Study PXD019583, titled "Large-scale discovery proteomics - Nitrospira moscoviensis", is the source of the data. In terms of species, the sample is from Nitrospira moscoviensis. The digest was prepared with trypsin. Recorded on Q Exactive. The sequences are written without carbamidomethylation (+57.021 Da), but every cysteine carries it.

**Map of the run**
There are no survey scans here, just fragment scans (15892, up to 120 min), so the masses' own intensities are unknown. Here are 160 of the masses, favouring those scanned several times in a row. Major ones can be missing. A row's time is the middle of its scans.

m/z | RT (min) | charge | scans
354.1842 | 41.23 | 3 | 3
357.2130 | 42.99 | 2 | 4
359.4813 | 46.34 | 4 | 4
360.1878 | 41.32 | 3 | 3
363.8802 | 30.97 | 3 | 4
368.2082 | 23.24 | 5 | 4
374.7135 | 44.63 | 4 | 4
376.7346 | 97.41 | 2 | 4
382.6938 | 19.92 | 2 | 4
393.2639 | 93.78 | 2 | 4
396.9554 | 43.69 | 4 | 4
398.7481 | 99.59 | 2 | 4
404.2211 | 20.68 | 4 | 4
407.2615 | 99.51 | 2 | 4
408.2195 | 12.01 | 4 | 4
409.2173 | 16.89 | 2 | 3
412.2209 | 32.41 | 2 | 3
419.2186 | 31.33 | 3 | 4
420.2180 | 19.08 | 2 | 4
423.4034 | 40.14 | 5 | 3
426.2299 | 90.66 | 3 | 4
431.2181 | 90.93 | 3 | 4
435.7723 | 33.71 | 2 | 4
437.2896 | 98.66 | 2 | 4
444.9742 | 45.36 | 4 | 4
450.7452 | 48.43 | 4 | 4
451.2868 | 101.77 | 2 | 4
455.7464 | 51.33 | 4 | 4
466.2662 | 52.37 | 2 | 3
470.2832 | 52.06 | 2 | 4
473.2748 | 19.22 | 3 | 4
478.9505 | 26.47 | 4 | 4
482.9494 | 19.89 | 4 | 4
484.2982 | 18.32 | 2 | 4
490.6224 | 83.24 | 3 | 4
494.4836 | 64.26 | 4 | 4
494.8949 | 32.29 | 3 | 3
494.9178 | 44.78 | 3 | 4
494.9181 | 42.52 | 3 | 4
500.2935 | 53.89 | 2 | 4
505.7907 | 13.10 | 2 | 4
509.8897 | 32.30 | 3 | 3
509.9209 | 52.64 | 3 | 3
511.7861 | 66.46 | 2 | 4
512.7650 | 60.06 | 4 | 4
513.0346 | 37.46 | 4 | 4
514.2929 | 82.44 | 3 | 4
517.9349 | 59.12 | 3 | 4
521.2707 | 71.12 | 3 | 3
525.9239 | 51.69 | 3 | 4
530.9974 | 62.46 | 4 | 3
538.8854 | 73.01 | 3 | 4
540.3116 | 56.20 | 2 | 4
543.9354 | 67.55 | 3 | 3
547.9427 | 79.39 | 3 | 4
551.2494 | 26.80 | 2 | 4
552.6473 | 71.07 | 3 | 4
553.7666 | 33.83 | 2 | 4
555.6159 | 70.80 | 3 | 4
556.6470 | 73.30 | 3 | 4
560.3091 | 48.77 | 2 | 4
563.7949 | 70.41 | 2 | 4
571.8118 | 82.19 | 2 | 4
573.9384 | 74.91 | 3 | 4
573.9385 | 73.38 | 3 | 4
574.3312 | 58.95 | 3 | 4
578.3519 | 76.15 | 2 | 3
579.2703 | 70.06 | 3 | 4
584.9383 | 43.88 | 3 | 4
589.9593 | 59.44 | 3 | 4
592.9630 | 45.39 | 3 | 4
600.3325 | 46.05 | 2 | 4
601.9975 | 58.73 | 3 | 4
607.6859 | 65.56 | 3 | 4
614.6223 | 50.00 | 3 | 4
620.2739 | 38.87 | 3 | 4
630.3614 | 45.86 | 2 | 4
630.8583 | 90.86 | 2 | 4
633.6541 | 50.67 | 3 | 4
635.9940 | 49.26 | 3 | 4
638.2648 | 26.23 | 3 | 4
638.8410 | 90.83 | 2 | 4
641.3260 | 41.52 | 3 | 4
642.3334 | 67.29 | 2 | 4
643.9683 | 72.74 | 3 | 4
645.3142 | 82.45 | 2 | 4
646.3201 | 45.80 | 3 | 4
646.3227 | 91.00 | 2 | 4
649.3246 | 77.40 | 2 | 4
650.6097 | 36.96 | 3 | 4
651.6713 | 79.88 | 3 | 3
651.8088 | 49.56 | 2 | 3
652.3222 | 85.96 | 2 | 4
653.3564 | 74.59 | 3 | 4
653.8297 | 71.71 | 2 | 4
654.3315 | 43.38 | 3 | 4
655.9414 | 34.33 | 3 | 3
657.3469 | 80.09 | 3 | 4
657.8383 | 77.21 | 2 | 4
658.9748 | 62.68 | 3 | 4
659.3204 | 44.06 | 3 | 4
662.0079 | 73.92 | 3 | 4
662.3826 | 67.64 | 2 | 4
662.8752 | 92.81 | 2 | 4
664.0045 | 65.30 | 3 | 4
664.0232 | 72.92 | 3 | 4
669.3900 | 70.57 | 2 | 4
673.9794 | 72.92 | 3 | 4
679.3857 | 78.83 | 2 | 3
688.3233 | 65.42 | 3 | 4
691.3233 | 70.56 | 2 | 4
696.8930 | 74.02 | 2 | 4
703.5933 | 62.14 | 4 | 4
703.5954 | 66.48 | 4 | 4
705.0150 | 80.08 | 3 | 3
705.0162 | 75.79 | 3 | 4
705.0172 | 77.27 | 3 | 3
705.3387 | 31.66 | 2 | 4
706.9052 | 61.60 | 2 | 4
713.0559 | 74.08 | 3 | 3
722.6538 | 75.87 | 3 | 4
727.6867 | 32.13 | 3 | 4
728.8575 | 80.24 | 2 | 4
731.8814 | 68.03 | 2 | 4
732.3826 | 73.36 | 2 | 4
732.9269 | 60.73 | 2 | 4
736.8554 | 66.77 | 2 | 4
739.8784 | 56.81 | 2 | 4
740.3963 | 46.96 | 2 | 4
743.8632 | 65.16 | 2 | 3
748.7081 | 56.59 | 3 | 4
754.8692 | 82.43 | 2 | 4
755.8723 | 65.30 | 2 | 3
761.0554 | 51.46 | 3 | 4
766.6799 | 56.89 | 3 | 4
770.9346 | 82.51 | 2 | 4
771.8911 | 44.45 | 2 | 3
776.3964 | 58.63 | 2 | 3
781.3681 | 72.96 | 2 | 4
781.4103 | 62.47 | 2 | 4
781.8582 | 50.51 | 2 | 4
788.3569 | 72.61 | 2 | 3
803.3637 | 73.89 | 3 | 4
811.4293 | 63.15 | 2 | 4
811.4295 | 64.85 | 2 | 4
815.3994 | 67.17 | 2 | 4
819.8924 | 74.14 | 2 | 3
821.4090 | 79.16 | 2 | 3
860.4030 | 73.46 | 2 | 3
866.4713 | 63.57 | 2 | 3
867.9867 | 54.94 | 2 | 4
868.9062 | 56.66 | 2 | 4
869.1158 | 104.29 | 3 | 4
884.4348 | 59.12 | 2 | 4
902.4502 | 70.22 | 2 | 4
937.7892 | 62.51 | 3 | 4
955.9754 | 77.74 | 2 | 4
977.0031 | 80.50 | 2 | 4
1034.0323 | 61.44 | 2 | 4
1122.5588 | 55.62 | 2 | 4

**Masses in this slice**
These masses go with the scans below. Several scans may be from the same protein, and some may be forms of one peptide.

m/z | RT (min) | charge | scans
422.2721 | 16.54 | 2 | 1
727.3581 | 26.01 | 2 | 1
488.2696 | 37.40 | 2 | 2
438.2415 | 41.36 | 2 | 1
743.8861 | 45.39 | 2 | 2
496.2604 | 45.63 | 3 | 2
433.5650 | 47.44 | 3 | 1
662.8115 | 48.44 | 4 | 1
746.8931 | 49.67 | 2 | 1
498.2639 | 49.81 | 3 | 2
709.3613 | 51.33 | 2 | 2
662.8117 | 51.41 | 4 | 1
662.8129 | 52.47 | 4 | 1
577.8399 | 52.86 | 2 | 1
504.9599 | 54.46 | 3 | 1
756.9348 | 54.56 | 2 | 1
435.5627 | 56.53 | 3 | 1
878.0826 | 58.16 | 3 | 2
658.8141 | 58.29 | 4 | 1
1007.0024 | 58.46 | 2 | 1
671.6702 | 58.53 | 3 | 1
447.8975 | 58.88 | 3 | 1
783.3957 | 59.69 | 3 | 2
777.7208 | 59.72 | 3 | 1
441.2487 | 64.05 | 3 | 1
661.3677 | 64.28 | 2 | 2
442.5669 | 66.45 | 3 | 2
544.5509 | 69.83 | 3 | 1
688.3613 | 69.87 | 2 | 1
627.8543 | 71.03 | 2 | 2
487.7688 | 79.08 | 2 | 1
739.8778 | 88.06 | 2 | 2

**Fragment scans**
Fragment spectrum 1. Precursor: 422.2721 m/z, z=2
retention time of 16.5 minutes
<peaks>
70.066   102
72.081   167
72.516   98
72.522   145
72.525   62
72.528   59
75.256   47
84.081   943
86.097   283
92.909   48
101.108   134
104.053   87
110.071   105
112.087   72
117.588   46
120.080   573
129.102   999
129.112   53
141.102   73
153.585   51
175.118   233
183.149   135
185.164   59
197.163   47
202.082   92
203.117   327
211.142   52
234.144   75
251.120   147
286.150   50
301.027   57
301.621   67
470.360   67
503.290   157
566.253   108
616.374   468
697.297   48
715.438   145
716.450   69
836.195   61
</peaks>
Top hit: KVLSIAGR, very strong
Source protein: DUF262 domain-containing protein (NITMOv2_3340, A0A0K2GFJ8)
Peak identities:
- 175.118: y1
- 503.290: y5
- 616.374: y6
- 715.438: y7
- 286.150: y3-NH3
- 211.142: b2-NH3
- 101.108: a1
- 72.081: Imm-V
- 84.081: Imm-K-NH3
- 86.097: Imm-L/I
- 112.087: Imm-R-NH3

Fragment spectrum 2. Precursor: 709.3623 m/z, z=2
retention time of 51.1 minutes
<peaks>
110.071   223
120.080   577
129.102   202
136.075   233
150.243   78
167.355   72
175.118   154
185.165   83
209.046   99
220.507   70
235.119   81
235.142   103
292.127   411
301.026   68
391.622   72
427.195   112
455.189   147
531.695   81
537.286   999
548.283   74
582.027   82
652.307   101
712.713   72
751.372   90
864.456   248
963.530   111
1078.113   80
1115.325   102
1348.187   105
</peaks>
Top hit: SGFYVIVDPQHR, very strong
Source protein: Uncharacterized protein (NITMOv2_3123, A0A0K2GFZ0)
Peak identities:
- 175.118: y1
- 537.286: y4
- 652.307: y5
- 751.372: y6
- 864.456: y7
- 963.530: y8
- 292.127: b3
- 455.189: b4
- 427.195: a4
- 110.071: Imm-H
- 120.080: Imm-F
- 136.075: Imm-Y

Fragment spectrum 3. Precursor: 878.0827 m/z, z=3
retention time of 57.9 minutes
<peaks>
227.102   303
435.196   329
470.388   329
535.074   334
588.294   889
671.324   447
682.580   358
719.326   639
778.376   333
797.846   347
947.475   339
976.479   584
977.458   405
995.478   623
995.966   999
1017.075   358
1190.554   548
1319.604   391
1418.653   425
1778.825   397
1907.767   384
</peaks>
Top hit: AAMQQLPAEHHVEDVGTVMPGMAGR, strong
Source protein: 2-dehydropantoate 2-reductase (NITMOv2_2466, A0A0K2GDD7)
Peak identities:
- 588.294: y6
- 719.326: y7
- 976.479: y10
- 1190.554: y12
- 1319.604: y13
- 1418.653: y14
- 778.376: y15++
- 995.478: y19++
- 435.196: int. PAEH
- 671.324: int. PAEHHV

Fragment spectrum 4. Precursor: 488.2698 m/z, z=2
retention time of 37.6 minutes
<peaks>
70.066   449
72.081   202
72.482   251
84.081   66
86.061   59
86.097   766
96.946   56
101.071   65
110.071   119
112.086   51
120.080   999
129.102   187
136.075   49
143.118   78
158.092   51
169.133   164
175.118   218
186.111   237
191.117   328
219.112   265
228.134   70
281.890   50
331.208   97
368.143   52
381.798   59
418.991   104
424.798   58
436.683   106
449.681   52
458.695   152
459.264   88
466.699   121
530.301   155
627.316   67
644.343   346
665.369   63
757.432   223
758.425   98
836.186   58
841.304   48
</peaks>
Top hit: FALNAQGVR, very strong
Source protein: Inositol-1-monophosphatase (NITMOv2_0041, A0A0K2G6C9)
Peak identities:
- 175.118: y1
- 331.208: y3
- 459.264: y4
- 530.301: y5
- 644.343: y6
- 757.432: y7
- 219.112: b2
- 158.092: y1-NH3
- 627.316: b6-H2O
- 191.117: a2
- 228.134: int. LN
- 72.081: Imm-V
- 86.097: Imm-L/I
- 101.071: Imm-Q
- 112.086: Imm-R-NH3
- 120.080: Imm-F

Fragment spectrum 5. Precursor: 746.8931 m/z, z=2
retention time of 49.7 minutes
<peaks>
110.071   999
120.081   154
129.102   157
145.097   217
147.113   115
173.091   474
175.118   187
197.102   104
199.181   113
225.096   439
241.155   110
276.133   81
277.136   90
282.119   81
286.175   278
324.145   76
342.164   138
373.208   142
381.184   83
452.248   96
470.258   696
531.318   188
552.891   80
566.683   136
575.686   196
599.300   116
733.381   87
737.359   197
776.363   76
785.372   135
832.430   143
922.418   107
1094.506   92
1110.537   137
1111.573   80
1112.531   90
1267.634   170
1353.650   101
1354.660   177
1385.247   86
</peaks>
Top hit: TALLTAHWEPPEK, very strong
Source protein: Metallo-beta-lactamase domain-containing protein (NITMOv2_4524, A0A0K2GIW5)
Peak identities:
- 147.113: y1
- 373.208: y3
- 470.258: y4
- 599.300: y5
- 785.372: y6
- 1094.506: y9
- 173.091: b2
- 286.175: b3
- 129.102: y1-H2O
- 452.248: y4-H2O
- 145.097: a2
- 324.145: int. HW
- 110.071: Imm-H
Another precursor seems to contribute: HSGVMFVSDVAVSR/2 at m/z 745.87, with y1 175.118, b2 225.096, b3 282.119, b4 381.184, y5 531.318, y7 733.381

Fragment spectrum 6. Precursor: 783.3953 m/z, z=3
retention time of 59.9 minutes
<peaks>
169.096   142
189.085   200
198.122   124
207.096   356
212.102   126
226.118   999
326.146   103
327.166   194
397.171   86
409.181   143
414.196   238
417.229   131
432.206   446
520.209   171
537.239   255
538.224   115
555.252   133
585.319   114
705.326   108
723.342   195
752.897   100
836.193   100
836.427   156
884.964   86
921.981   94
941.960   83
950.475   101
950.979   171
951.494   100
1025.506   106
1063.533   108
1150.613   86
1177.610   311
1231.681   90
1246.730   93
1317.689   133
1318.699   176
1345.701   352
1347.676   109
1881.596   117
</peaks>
Top hit: GPGGGTQPAPAPYRPPIGPM[Oxidation]PQTS isolated at M+1, strong
Source protein: Putative Peptidase M48, Ste24p (NITMOv2_3322, A0A0K2GFH7)
Peak identities:
- 207.096: y2
- 432.206: y4
- 212.102: b3
- 326.146: b5
- 555.252: b7
- 723.342: b9
- 836.427: b18++
- 884.964: b19++
- 189.085: y2-H2O
- 414.196: y4-H2O
- 409.181: b6-H2O
- 537.239: b7-H2O
- 538.224: b7-NH3
- 705.326: b9-H2O
- 327.166: int. TQP

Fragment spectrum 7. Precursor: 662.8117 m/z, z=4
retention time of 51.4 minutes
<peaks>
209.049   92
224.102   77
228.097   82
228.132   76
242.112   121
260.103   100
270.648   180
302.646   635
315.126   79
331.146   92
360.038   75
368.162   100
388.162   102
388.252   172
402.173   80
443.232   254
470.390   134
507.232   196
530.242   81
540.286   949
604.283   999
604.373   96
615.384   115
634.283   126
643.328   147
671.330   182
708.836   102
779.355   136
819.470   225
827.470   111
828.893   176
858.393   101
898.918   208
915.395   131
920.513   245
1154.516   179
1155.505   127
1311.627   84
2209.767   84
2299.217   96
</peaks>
Top hit: AAMQQLPAEHHVEDVGTVMPGM[Oxidation]AGR, strong
Source protein: 2-dehydropantoate 2-reductase (NITMOv2_2466, A0A0K2GDD7)
Peak identities:
- 507.232: y5
- 604.283: y6
- 302.646: y6++
- 368.162: y7++
- 402.173: b4
- 530.242: b5
- 643.328: b6
- 779.355: b14++
- 828.893: b15++
- 443.232: y5-CH4SO
- 540.286: y6-CH4SO
- 270.648: y6-CH4SO++
- 671.330: y7-CH4SO
- 708.836: y14-H2O++
- 898.918: b17-H2O++
- 388.162: int. MQQ
Another precursor seems to contribute: GSTSATGFNIGLAK/2 at m/z 662.35, with y4 388.252, y6 615.384, y8 819.470, y9 920.513

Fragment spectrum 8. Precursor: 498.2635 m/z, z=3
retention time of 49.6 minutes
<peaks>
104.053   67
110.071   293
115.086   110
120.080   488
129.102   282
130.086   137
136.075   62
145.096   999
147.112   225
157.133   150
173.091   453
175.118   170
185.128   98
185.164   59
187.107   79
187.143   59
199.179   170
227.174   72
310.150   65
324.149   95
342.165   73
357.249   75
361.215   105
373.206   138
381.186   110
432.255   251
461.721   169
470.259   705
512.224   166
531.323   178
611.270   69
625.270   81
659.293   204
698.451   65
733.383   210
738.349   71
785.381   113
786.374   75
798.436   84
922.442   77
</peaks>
Same neutral mass as scan 5, in a different charge state and at about the same time. Recurring here: that scan's b2, y1, y3, y4 and y6.
Top hit: TALLTAHWEPPEK, very strong
Source protein: Metallo-beta-lactamase domain-containing protein (NITMOv2_4524, A0A0K2GIW5)
Peak identities:
- 147.112: y1
- 373.206: y3
- 187.107: y3++
- 470.259: y4
- 785.381: y6
- 922.442: y7
- 461.721: y7++
- 173.091: b2
- 129.102: y1-H2O
- 130.086: y1-NH3
- 145.096: a2
- 157.133: int. AL-CO
- 185.128: int. AL
- 199.179: int. LL-CO
- 227.174: int. LL
- 310.150: int. TAH
- 110.071: Imm-H
Another precursor seems to contribute: HSGVMFVSDVAVSR/3 at m/z 497.58, with y1 175.118, y3 361.215, b4 381.186, y4 432.255, b5 512.224, y5 531.323, b6 659.293, y7 733.383

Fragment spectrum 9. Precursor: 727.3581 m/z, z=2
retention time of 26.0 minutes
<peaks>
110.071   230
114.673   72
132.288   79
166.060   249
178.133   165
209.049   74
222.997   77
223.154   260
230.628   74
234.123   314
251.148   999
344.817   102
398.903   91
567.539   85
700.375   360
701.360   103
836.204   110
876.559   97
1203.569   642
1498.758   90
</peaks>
Top hit: HITMAHGSGGKAMR, weak
Source protein: Hydrogenase maturation protein (hypE, A0A088NNR9), if the peptide is right
Peak identities:
- 1203.569: y12
- 251.148: b2
- 223.154: a2
- 110.071: Imm-H

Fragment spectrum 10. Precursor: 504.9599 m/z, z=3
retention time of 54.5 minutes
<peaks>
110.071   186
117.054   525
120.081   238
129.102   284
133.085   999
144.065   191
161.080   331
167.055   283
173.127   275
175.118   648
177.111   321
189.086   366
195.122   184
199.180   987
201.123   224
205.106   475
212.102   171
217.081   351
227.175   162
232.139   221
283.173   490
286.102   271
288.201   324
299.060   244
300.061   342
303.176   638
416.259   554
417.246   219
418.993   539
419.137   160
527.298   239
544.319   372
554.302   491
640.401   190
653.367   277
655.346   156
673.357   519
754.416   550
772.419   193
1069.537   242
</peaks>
Top hit: KVLEGITVEQLAGR, very strong
Source protein: Putative HTH-type transcriptional regulator, rrf2 family (NITMOv2_0333, A0A0K2G719)
Peak identities:
- 175.118: y1
- 232.139: y2
- 303.176: y3
- 416.259: y4
- 544.319: y5
- 673.357: y6
- 772.419: y7
- 640.401: b6
- 655.346: y6-H2O
- 754.416: y7-H2O

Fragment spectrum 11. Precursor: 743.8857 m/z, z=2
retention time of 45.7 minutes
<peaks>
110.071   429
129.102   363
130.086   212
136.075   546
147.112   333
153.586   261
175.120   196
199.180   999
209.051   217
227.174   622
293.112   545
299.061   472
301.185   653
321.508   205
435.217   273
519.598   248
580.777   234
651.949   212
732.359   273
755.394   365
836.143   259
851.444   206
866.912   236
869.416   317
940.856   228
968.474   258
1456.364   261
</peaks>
Top hit: LIYEVHMVNSPGK, strong
Source protein: PepSY domain-containing protein (NITMOv2_1615, A0A0K2GAZ8)
Peak identities:
- 147.112: y1
- 301.185: y3
- 732.359: y7
- 869.416: y8
- 435.217: y8++
- 968.474: y9
- 227.174: b2
- 755.394: b6
- 129.102: y1-H2O
- 130.086: y1-NH3
- 199.180: a2
- 293.112: int. YE
- 110.071: Imm-H
- 136.075: Imm-Y

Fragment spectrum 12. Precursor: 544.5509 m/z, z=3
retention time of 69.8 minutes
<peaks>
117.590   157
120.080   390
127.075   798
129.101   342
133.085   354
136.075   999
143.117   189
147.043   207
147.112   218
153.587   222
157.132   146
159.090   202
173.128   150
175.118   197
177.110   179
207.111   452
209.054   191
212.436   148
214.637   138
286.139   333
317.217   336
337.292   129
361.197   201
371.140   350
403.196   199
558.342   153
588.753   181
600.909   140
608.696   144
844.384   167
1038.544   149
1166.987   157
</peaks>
Top hit: no confident match

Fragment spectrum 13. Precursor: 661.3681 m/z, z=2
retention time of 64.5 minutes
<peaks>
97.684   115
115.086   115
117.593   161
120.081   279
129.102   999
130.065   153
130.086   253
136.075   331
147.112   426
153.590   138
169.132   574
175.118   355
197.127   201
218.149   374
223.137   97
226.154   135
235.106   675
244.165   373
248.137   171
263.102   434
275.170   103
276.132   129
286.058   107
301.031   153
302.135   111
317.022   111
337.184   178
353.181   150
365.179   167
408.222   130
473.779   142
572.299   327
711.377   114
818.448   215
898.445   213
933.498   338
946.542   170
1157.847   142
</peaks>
Top hit: DFLKDSVLSVAK, strong
Source protein: Ferredoxin-type protein NapG (napG, A0A0K2GGD4)
Peak identities:
- 147.112: y1
- 218.149: y2
- 473.779: y9++
- 263.102: b2
- 129.102: y1-H2O
- 130.086: y1-NH3
- 235.106: a2
- 302.135: int. DSV
- 120.081: Imm-F

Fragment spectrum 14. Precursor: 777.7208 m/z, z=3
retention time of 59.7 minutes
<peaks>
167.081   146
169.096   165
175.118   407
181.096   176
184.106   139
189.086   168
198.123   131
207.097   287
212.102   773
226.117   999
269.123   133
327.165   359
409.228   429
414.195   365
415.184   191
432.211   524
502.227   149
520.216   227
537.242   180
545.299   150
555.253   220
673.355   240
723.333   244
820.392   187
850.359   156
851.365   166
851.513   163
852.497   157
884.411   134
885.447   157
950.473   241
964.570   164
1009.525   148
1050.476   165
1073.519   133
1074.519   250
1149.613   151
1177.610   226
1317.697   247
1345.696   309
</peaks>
Top hit: GPGGGTQPAPAPYRPPIGPMPQTS, strong
Source protein: Putative Peptidase M48, Ste24p (NITMOv2_3322, A0A0K2GFH7)
Peak identities:
- 207.097: y2
- 432.211: y4
- 212.102: b3
- 269.123: b4
- 555.253: b7
- 723.333: b9
- 820.392: b10
- 950.473: b20++
- 189.086: y2-H2O
- 414.195: y4-H2O
- 415.184: y4-NH3
- 537.242: b7-H2O
- 184.106: a3
- 327.165: int. TQP

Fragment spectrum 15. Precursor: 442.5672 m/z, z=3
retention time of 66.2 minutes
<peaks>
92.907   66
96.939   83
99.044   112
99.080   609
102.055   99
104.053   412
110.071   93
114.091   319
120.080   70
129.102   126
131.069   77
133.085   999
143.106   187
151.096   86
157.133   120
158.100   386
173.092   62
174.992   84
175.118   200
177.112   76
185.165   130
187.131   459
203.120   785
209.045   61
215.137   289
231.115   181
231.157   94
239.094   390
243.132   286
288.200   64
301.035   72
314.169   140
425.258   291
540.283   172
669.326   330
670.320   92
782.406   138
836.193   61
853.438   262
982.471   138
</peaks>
Top hit: MVLEAIEDHLR, very strong
Source protein: DUF262 domain-containing protein (NITMOv2_3340, A0A0K2GFJ8)
Peak identities:
- 175.118: y1
- 288.200: y2
- 425.258: y3
- 540.283: y4
- 669.326: y5
- 782.406: y6
- 853.438: y7
- 982.471: y8
- 231.115: b2
- 203.120: a2
- 314.169: int. LEA
- 102.055: Imm-E
- 104.053: Imm-M
- 110.071: Imm-H

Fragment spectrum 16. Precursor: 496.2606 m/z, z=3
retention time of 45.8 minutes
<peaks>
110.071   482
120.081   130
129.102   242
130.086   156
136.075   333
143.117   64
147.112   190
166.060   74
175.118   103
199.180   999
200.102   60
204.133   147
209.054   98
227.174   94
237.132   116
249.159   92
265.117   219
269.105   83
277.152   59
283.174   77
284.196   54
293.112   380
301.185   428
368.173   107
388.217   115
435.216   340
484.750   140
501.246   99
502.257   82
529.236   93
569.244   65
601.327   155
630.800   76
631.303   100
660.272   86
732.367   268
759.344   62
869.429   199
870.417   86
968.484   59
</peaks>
Same neutral mass as scan 11, at another charge and at about the same time. Recurring here: that scan's b2, y1, y3, y7, y8 and y8++.
Top hit: LIYEVHMVNSPGK, very strong
Source protein: PepSY domain-containing protein (NITMOv2_1615, A0A0K2GAZ8)
Peak identities:
- 147.112: y1
- 204.133: y2
- 301.185: y3
- 388.217: y4
- 502.257: y5
- 601.327: y6
- 732.367: y7
- 869.429: y8
- 435.216: y8++
- 484.750: y9++
- 630.800: y11++
- 227.174: b2
- 129.102: y1-H2O
- 130.086: y1-NH3
- 283.174: y3-H2O
- 199.180: a2
- 237.132: int. VH
- 249.159: int. IY-CO
- 265.117: int. YE-CO
- 269.105: int. HM
- 277.152: int. IY
- 293.112: int. YE
- 368.173: int. VHM
- 529.236: int. YEVH
- 110.071: Imm-H
- 136.075: Imm-Y
- 631.303: y11++ M+1

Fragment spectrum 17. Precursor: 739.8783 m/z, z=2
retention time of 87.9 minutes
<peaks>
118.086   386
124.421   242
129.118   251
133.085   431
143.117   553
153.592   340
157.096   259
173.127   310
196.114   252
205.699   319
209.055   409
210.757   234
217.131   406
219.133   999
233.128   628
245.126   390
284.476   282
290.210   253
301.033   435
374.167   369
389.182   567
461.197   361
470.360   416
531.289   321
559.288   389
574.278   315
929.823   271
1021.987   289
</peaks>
Top hit: AVPYQGIASPFETV, weak
Source protein: Uncharacterized protein (NITMOv2_0971, A0A0K2G8Y3), if the peptide is right
Peak identities:
- 118.086: y1
- 219.133: y2
- 559.288: b5
- 574.278: y5-H2O
- 143.117: a2
- 531.289: a5
- 389.182: int. PYQ

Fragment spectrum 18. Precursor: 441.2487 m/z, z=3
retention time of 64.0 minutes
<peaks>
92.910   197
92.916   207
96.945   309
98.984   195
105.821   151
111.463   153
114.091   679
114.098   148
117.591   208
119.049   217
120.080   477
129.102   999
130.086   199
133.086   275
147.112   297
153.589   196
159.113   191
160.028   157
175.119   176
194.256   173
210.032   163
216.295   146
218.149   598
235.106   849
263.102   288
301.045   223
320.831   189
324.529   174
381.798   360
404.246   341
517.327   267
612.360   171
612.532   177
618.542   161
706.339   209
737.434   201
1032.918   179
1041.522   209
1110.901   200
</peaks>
The same neutral mass as scan 13, at another charge and at about the same time. Shared peaks include scan 13's b2, y1 and y2.
Top hit: DFLKDSVLSVAK, very strong
Source protein: Ferredoxin-type protein NapG (napG, A0A0K2GGD4)
Peak identities:
- 147.112: y1
- 218.149: y2
- 159.113: y3++
- 404.246: y4
- 517.327: y5
- 263.102: b2
- 706.339: b6
- 129.102: y1-H2O
- 130.086: y1-NH3
- 235.106: a2
- 120.080: Imm-F

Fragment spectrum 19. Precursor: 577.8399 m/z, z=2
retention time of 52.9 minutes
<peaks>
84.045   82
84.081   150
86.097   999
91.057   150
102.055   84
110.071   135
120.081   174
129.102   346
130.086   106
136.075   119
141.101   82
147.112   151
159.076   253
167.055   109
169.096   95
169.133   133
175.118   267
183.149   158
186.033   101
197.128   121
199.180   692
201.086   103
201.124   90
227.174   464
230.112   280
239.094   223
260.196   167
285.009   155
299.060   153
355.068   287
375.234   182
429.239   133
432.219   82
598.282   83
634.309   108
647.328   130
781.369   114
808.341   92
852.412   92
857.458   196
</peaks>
Top hit: LIAPINASDLK, very strong
Source protein: Uncharacterized protein (NITMOv2_4623, A0A0K2GJG6)
Peak identities:
- 147.112: y1
- 260.196: y2
- 647.328: y6
- 429.239: y8++
- 227.174: b2
- 129.102: y1-H2O
- 130.086: y1-NH3
- 199.180: a2
- 598.282: int. PINASD
- 84.081: Imm-K-NH3
- 86.097: Imm-L/I

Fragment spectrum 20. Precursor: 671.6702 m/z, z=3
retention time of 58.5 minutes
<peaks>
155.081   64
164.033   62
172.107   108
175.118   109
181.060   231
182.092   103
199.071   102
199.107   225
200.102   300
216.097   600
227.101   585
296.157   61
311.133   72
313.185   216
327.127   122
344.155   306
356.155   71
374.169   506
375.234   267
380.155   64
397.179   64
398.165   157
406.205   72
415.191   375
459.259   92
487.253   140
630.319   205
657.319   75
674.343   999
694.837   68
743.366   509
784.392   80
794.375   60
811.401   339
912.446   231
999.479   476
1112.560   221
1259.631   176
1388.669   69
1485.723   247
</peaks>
Top hit: SQQAIPEFLSTHPSDVTR, very strong
Source protein: Putative Peptidase M48, Ste24p (NITMOv2_3322, A0A0K2GFH7)
Peak identities:
- 175.118: y1
- 375.234: y3
- 674.343: y6
- 811.401: y7
- 406.205: y7++
- 912.446: y8
- 999.479: y9
- 1112.560: y10
- 1259.631: y11
- 630.319: y11++
- 1388.669: y12
- 694.837: y12++
- 1485.723: y13
- 743.366: y13++
- 216.097: b2
- 344.155: b3
- 415.191: b4
- 657.319: y6-NH3
- 794.375: y7-NH3
- 199.071: b2-NH3
- 327.127: b3-NH3
- 397.179: b4-H2O
- 398.165: b4-NH3
- 172.107: int. QA-CO
- 199.107: int. PE-CO
- 200.102: int. QA
- 227.101: int. PE
- 313.185: int. QAI
- 374.169: int. PEF
- 487.253: int. IPEF

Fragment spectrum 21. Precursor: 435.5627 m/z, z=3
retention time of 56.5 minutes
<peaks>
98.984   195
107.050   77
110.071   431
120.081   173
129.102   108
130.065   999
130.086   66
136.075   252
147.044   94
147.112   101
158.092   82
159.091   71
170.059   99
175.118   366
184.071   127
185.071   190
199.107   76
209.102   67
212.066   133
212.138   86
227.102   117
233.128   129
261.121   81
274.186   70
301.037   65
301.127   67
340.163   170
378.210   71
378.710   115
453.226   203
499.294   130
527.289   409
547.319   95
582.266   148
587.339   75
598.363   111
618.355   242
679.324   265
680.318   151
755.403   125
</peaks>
Top hit: DRLAAVPEFMR, very strong
Source protein: Light-independent protochlorophyllide reductase subunit B-like C-terminal domain-containing protein (NITMOv2_0362, A0A0K2G763)
Peak identities:
- 175.118: y1
- 453.226: y3
- 582.266: y4
- 679.324: y5
- 340.163: y5++
- 527.289: b5
- 158.092: y1-NH3
- 499.294: a5
- 120.081: Imm-F

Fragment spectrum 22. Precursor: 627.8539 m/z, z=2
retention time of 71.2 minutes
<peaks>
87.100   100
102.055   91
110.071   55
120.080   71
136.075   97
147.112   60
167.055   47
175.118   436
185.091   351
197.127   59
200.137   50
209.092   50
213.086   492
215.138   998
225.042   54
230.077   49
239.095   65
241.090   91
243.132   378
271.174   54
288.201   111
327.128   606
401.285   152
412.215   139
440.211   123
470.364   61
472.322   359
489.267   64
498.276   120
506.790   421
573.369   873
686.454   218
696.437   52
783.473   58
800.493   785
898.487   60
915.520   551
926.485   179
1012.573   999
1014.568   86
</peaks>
Top hit: IEPDNLTALIR, very strong
Source protein: Uncharacterized protein (NITMOv2_0971, A0A0K2G8Y3)
Peak identities:
- 175.118: y1
- 288.201: y2
- 401.285: y3
- 472.322: y4
- 573.369: y5
- 686.454: y6
- 800.493: y7
- 915.520: y8
- 1012.573: y9
- 506.790: y9++
- 243.132: b2
- 271.174: y2-NH3
- 783.473: y7-NH3
- 898.487: y8-NH3
- 498.276: y9-NH3++
- 215.138: a2
- 185.091: int. PD-CO
- 213.086: int. PD
- 230.077: int. DN
- 327.128: int. PDN
- 440.211: int. PDNL
- 102.055: Imm-E

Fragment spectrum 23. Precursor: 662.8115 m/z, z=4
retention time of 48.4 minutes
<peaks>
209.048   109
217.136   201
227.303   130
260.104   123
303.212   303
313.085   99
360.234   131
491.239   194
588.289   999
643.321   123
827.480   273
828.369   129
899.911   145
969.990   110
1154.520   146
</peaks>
Top hit: AAMQQLPAEHHVEDVGTVM[Oxidation]PGMAGR, weak
Source protein: 2-dehydropantoate 2-reductase (NITMOv2_2466, A0A0K2GDD7), if the peptide is right
Peak identities:
- 491.239: y5
- 588.289: y6
- 643.321: b6
- 260.104: int. MQ

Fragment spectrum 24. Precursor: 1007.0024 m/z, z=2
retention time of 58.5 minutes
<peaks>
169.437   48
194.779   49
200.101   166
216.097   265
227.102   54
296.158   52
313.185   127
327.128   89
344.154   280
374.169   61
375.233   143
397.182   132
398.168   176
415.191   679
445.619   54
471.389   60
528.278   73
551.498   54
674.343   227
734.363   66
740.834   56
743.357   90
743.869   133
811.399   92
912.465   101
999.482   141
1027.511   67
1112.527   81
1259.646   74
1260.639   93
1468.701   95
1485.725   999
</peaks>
The same neutral mass as scan 20, in a different charge state and at about the same time. Shared peaks include that scan's b4, y3, y6, y7, y9, y11, y13 and y13++.
Top hit: SQQAIPEFLSTHPSDVTR, very strong
Source protein: Putative Peptidase M48, Ste24p (NITMOv2_3322, A0A0K2GFH7)
Peak identities:
- 375.233: y3
- 674.343: y6
- 811.399: y7
- 999.482: y9
- 1259.646: y11
- 1485.725: y13
- 743.357: y13++
- 216.097: b2
- 344.154: b3
- 415.191: b4
- 528.278: b5
- 1468.701: y13-NH3
- 734.363: y13-H2O++
- 327.128: b3-NH3
- 397.182: b4-H2O
- 398.168: b4-NH3
- 200.101: int. QA
- 227.102: int. PE
- 313.185: int. QAI
- 374.169: int. PEF
- 1260.639: y11 M+1

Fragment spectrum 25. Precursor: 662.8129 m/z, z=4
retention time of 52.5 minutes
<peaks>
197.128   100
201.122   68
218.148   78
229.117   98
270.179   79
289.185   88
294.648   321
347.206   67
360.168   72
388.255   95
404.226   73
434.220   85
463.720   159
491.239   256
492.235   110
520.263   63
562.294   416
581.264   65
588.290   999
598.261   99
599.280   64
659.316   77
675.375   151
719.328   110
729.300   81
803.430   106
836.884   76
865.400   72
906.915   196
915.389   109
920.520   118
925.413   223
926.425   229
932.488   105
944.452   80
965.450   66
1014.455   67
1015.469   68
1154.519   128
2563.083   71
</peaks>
Top hit: AAM[Oxidation]QQLPAEHHVEDVGTVMPGMAGR, strong
Source protein: 2-dehydropantoate 2-reductase (NITMOv2_2466, A0A0K2GDD7)
Peak identities:
- 434.220: y4
- 491.239: y5
- 588.290: y6
- 294.648: y6++
- 719.328: y7
- 360.168: y7++
- 659.316: b6
- 836.884: b15++
- 865.400: b16++
- 965.450: b18++
- 906.915: b17-H2O++
- 201.122: int. TV
- 229.117: int. VE
Another precursor seems to contribute: TTTHSAPFTLEQIGTGTAR/3 at m/z 663.67, with y4 404.226, y6 562.294, b6 599.280, y7 675.375, y8 803.430

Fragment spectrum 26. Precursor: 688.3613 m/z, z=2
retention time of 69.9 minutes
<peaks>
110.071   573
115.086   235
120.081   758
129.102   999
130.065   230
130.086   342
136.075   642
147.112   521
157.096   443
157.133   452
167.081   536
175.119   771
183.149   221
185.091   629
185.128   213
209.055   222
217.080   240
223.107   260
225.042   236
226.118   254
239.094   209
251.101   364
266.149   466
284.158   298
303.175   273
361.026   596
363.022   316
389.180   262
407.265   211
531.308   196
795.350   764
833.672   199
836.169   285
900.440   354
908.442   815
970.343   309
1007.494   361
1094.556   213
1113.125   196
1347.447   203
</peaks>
Top hit: ALPSVLSFEEQR, very strong
Source protein: PepSY domain-containing protein (NITMOv2_1615, A0A0K2GAZ8)
Peak identities:
- 175.119: y1
- 303.175: y2
- 795.350: y6
- 908.442: y7
- 1094.556: y9
- 185.128: b2
- 389.180: y6-H2O++
- 157.133: a2
- 266.149: int. PSV-H2O
- 284.158: int. PSV
- 120.081: Imm-F

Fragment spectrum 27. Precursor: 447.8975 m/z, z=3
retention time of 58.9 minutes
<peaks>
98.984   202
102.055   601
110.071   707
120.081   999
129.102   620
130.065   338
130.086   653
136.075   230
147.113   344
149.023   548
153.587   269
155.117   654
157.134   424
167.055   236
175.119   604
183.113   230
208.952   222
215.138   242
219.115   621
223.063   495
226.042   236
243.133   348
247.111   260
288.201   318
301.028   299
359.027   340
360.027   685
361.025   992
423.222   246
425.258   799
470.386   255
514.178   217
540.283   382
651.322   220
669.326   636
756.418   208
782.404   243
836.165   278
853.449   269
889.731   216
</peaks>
Against scan 15, the neutral mass is about 15.99 Da heavier. The peaks in common include scan 15's y1, y2, y3, y4, y5, y6 and y7. Moved by the same mass: scan 15's b2 to 247.111.
Top hit: M[Oxidation]VLEAIEDHLR, very strong
Source protein: DUF262 domain-containing protein (NITMOv2_3340, A0A0K2GFJ8)
Peak identities:
- 175.119: y1
- 288.201: y2
- 425.258: y3
- 540.283: y4
- 669.326: y5
- 782.404: y6
- 853.449: y7
- 247.111: b2
- 651.322: y5-H2O
- 183.113: b2-CH4SO
- 219.115: a2
- 102.055: Imm-E
- 110.071: Imm-H

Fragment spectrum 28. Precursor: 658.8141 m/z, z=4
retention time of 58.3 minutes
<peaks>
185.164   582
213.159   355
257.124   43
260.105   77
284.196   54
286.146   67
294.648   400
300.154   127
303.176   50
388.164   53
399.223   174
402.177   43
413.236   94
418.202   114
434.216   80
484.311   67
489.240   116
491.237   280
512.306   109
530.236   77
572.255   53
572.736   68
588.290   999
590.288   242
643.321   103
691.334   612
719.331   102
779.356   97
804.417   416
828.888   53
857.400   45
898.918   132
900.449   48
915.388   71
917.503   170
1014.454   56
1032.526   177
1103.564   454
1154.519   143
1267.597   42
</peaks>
Compared with scan 7, the neutral mass is about 15.99 Da lighter. Recurring here: that scan's b4, b5, b6, b14++ and b15++. Moved by the same mass, divided by the ion's charge: scan 7's y5 to 491.237, y6 to 588.290, y6++ to 294.648.
Top hit: AAMQQLPAEHHVEDVGTVMPGMAGR, strong
Source protein: 2-dehydropantoate 2-reductase (NITMOv2_2466, A0A0K2GDD7)
Peak identities:
- 303.176: y3
- 434.216: y4
- 491.237: y5
- 588.290: y6
- 294.648: y6++
- 719.331: y7
- 402.177: b4
- 530.236: b5
- 643.321: b6
- 779.356: b14++
- 828.888: b15++
- 857.400: b16++
- 898.918: b17-H2O++
- 260.105: int. GMA
- 388.164: int. MQQ
- 572.255: int. PAEHH
Another precursor seems to contribute: LVADLITTAGADR/2 at m/z 658.36, with b2 213.159, b3 284.196, b4 399.223, y4 418.202, y5 489.240, b5 512.306, y6 590.288, y7 691.334, y8 804.417, y9 917.503, y10 1032.526, y11 1103.564

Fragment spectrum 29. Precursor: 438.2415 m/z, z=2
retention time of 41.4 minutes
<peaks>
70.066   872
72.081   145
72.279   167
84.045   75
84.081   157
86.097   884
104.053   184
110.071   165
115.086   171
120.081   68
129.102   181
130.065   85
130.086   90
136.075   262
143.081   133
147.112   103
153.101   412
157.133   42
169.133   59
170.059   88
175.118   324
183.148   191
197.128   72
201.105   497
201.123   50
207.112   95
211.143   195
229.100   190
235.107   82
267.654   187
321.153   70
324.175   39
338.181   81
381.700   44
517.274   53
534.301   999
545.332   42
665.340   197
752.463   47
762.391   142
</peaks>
Top hit: LPMPVYR, very strong
Source protein: PepSY domain-containing protein (NITMOv2_1615, A0A0K2GAZ8)
Peak identities:
- 175.118: y1
- 338.181: y2
- 534.301: y4
- 267.654: y4++
- 665.340: y5
- 762.391: y6
- 381.700: y6++
- 211.143: b2
- 321.153: y2-NH3
- 517.274: y4-NH3
- 324.175: b3-H2O
- 183.148: a2
- 169.133: int. PV-CO
- 197.128: int. PV
- 201.105: int. PM-CO
- 229.100: int. PM
- 70.066: Imm-P
- 72.081: Imm-V
- 86.097: Imm-L/I
- 104.053: Imm-M
- 136.075: Imm-Y

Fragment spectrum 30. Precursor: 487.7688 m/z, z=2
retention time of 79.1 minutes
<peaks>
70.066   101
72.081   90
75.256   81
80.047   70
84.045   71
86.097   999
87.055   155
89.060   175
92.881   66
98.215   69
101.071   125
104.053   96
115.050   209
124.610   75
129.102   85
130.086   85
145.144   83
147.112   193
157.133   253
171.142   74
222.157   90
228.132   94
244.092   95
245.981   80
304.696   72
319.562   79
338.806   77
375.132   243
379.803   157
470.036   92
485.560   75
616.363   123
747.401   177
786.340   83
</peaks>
Top hit: no reliable match

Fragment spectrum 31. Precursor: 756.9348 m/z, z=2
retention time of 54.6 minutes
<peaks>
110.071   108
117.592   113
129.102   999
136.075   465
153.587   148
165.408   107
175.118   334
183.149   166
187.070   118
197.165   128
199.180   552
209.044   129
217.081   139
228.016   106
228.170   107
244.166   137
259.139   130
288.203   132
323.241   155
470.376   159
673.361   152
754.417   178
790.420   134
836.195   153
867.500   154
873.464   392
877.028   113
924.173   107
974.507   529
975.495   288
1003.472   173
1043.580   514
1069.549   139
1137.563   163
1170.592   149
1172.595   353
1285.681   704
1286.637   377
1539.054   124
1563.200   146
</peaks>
Top hit: KVLEGITVEQLAGR, strong
Source protein: Putative HTH-type transcriptional regulator, rrf2 family (NITMOv2_0333, A0A0K2G719)
Peak identities:
- 175.118: y1
- 673.361: y6
- 873.464: y8
- 1043.580: y10
- 228.170: b2
- 754.417: y7-H2O
- 323.241: b3-H2O

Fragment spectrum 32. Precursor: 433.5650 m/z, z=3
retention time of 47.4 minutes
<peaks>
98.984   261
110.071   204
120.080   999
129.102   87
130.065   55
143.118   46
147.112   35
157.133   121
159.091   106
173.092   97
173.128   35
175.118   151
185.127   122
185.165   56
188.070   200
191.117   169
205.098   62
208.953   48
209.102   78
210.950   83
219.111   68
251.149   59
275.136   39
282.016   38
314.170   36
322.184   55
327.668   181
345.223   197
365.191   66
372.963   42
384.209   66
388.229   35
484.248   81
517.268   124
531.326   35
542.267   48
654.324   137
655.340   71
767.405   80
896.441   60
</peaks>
Top hit: FALAELHEVNR, very strong
Source protein: Uncharacterized protein (NITMOv2_4765, A0A0K2GJV5)
Peak identities:
- 175.118: y1
- 388.229: y3
- 517.268: y4
- 654.324: y5
- 327.668: y5++
- 767.405: y6
- 384.209: y6++
- 896.441: y7
- 484.248: y8++
- 219.111: b2
- 191.117: a2
- 157.133: int. AL-CO
- 185.127: int. AL
- 251.149: int. LH
- 314.170: int. LAE
- 110.071: Imm-H
- 120.080: Imm-F

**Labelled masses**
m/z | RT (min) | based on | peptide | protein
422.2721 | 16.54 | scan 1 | KVLSIAGR | DUF262 domain-containing protein (A0A0K2GFJ8)
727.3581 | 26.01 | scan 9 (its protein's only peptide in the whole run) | HITMAHGSGGKAMR (uncertain) | hypE, if the peptide is right (rests on one peptide)
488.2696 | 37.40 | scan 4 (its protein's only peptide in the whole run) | FALNAQGVR | Inositol-1-monophosphatase (A0A0K2G6C9) (rests on one peptide)
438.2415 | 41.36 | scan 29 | LPMPVYR | PepSY domain-containing protein (A0A0K2GAZ8)
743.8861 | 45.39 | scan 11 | LIYEVHMVNSPGK | PepSY domain-containing protein (A0A0K2GAZ8)
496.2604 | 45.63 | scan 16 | LIYEVHMVNSPGK | PepSY domain-containing protein (A0A0K2GAZ8)
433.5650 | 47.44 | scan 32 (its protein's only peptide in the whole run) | FALAELHEVNR | Uncharacterized protein (A0A0K2GJV5) (rests on one peptide)
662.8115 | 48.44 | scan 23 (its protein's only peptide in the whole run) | AAMQQLPAEHHVEDVGTVM[Oxidation]PGMAGR (uncertain) | 2-dehydropantoate 2-reductase (A0A0K2GDD7), if the peptide is right (rests on one peptide)
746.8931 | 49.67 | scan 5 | TALLTAHWEPPEK | Metallo-beta-lactamase domain-containing protein (A0A0K2GIW5)
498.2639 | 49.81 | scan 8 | TALLTAHWEPPEK | Metallo-beta-lactamase domain-containing protein (A0A0K2GIW5)
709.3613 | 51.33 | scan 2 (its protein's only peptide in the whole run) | SGFYVIVDPQHR | Uncharacterized protein (A0A0K2GFZ0) (rests on one peptide)
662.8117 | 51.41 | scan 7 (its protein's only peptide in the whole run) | AAMQQLPAEHHVEDVGTVMPGM[Oxidation]AGR | 2-dehydropantoate 2-reductase (A0A0K2GDD7) (rests on one peptide)
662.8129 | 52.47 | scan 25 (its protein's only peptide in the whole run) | AAM[Oxidation]QQLPAEHHVEDVGTVMPGMAGR | 2-dehydropantoate 2-reductase (A0A0K2GDD7) (rests on one peptide)
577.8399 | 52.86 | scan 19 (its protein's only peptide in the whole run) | LIAPINASDLK | Uncharacterized protein (A0A0K2GJG6) (rests on one peptide)
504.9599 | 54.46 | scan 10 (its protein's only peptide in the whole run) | KVLEGITVEQLAGR | Putative HTH-type transcriptional regulator, rrf2 family (A0A0K2G719) (rests on one peptide)
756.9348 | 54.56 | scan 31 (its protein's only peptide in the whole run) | KVLEGITVEQLAGR | Putative HTH-type transcriptional regulator, rrf2 family (A0A0K2G719) (rests on one peptide)
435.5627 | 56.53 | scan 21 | DRLAAVPEFMR | Light-independent protochlorophyllide reductase subunit B-like C-terminal domain-containing protein (A0A0K2G763)
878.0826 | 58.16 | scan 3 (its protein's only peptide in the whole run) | AAMQQLPAEHHVEDVGTVMPGMAGR | 2-dehydropantoate 2-reductase (A0A0K2GDD7) (rests on one peptide)
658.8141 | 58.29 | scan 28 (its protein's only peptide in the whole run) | AAMQQLPAEHHVEDVGTVMPGMAGR | 2-dehydropantoate 2-reductase (A0A0K2GDD7) (rests on one peptide)
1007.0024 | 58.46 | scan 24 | SQQAIPEFLSTHPSDVTR | Putative Peptidase M48, Ste24p (A0A0K2GFH7)
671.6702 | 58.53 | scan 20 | SQQAIPEFLSTHPSDVTR | Putative Peptidase M48, Ste24p (A0A0K2GFH7)
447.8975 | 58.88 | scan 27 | M[Oxidation]VLEAIEDHLR | DUF262 domain-containing protein (A0A0K2GFJ8)
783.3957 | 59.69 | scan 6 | GPGGGTQPAPAPYRPPIGPM[Oxidation]PQTS isolated at M+1 | Putative Peptidase M48, Ste24p (A0A0K2GFH7)
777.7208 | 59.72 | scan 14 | GPGGGTQPAPAPYRPPIGPMPQTS | Putative Peptidase M48, Ste24p (A0A0K2GFH7)
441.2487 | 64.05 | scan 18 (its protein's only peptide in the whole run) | DFLKDSVLSVAK | napG (rests on one peptide)
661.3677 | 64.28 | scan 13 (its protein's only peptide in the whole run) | DFLKDSVLSVAK | napG (rests on one peptide)
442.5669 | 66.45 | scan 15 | MVLEAIEDHLR | DUF262 domain-containing protein (A0A0K2GFJ8)
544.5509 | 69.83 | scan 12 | unassigned | -
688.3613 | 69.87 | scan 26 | ALPSVLSFEEQR | PepSY domain-containing protein (A0A0K2GAZ8)
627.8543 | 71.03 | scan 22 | IEPDNLTALIR | Uncharacterized protein (A0A0K2G8Y3)
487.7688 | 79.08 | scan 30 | unassigned | -
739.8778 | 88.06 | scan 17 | AVPYQGIASPFETV (uncertain) | Uncharacterized protein (A0A0K2G8Y3), if the peptide is right

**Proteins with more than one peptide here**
- Scans 1, 15 and 27: 2 peptides of DUF262 domain-containing protein (NITMOv2_3340, A0A0K2GFJ8). These scans cover residues 473-483 and 575-582 of its 731 residues.
- Scans 6, 14, 20 and 24: 2 peptides of Putative Peptidase M48, Ste24p (NITMOv2_3322, A0A0K2GFH7). These scans cover residues 259-276 and 293-316 of its 316 residues.
- Scans 11, 16, 26 and 29: 3 peptides of PepSY domain-containing protein (NITMOv2_1615, A0A0K2GAZ8). These scans cover residues 33-44, 84-96 and 143-149 of its 481 residues.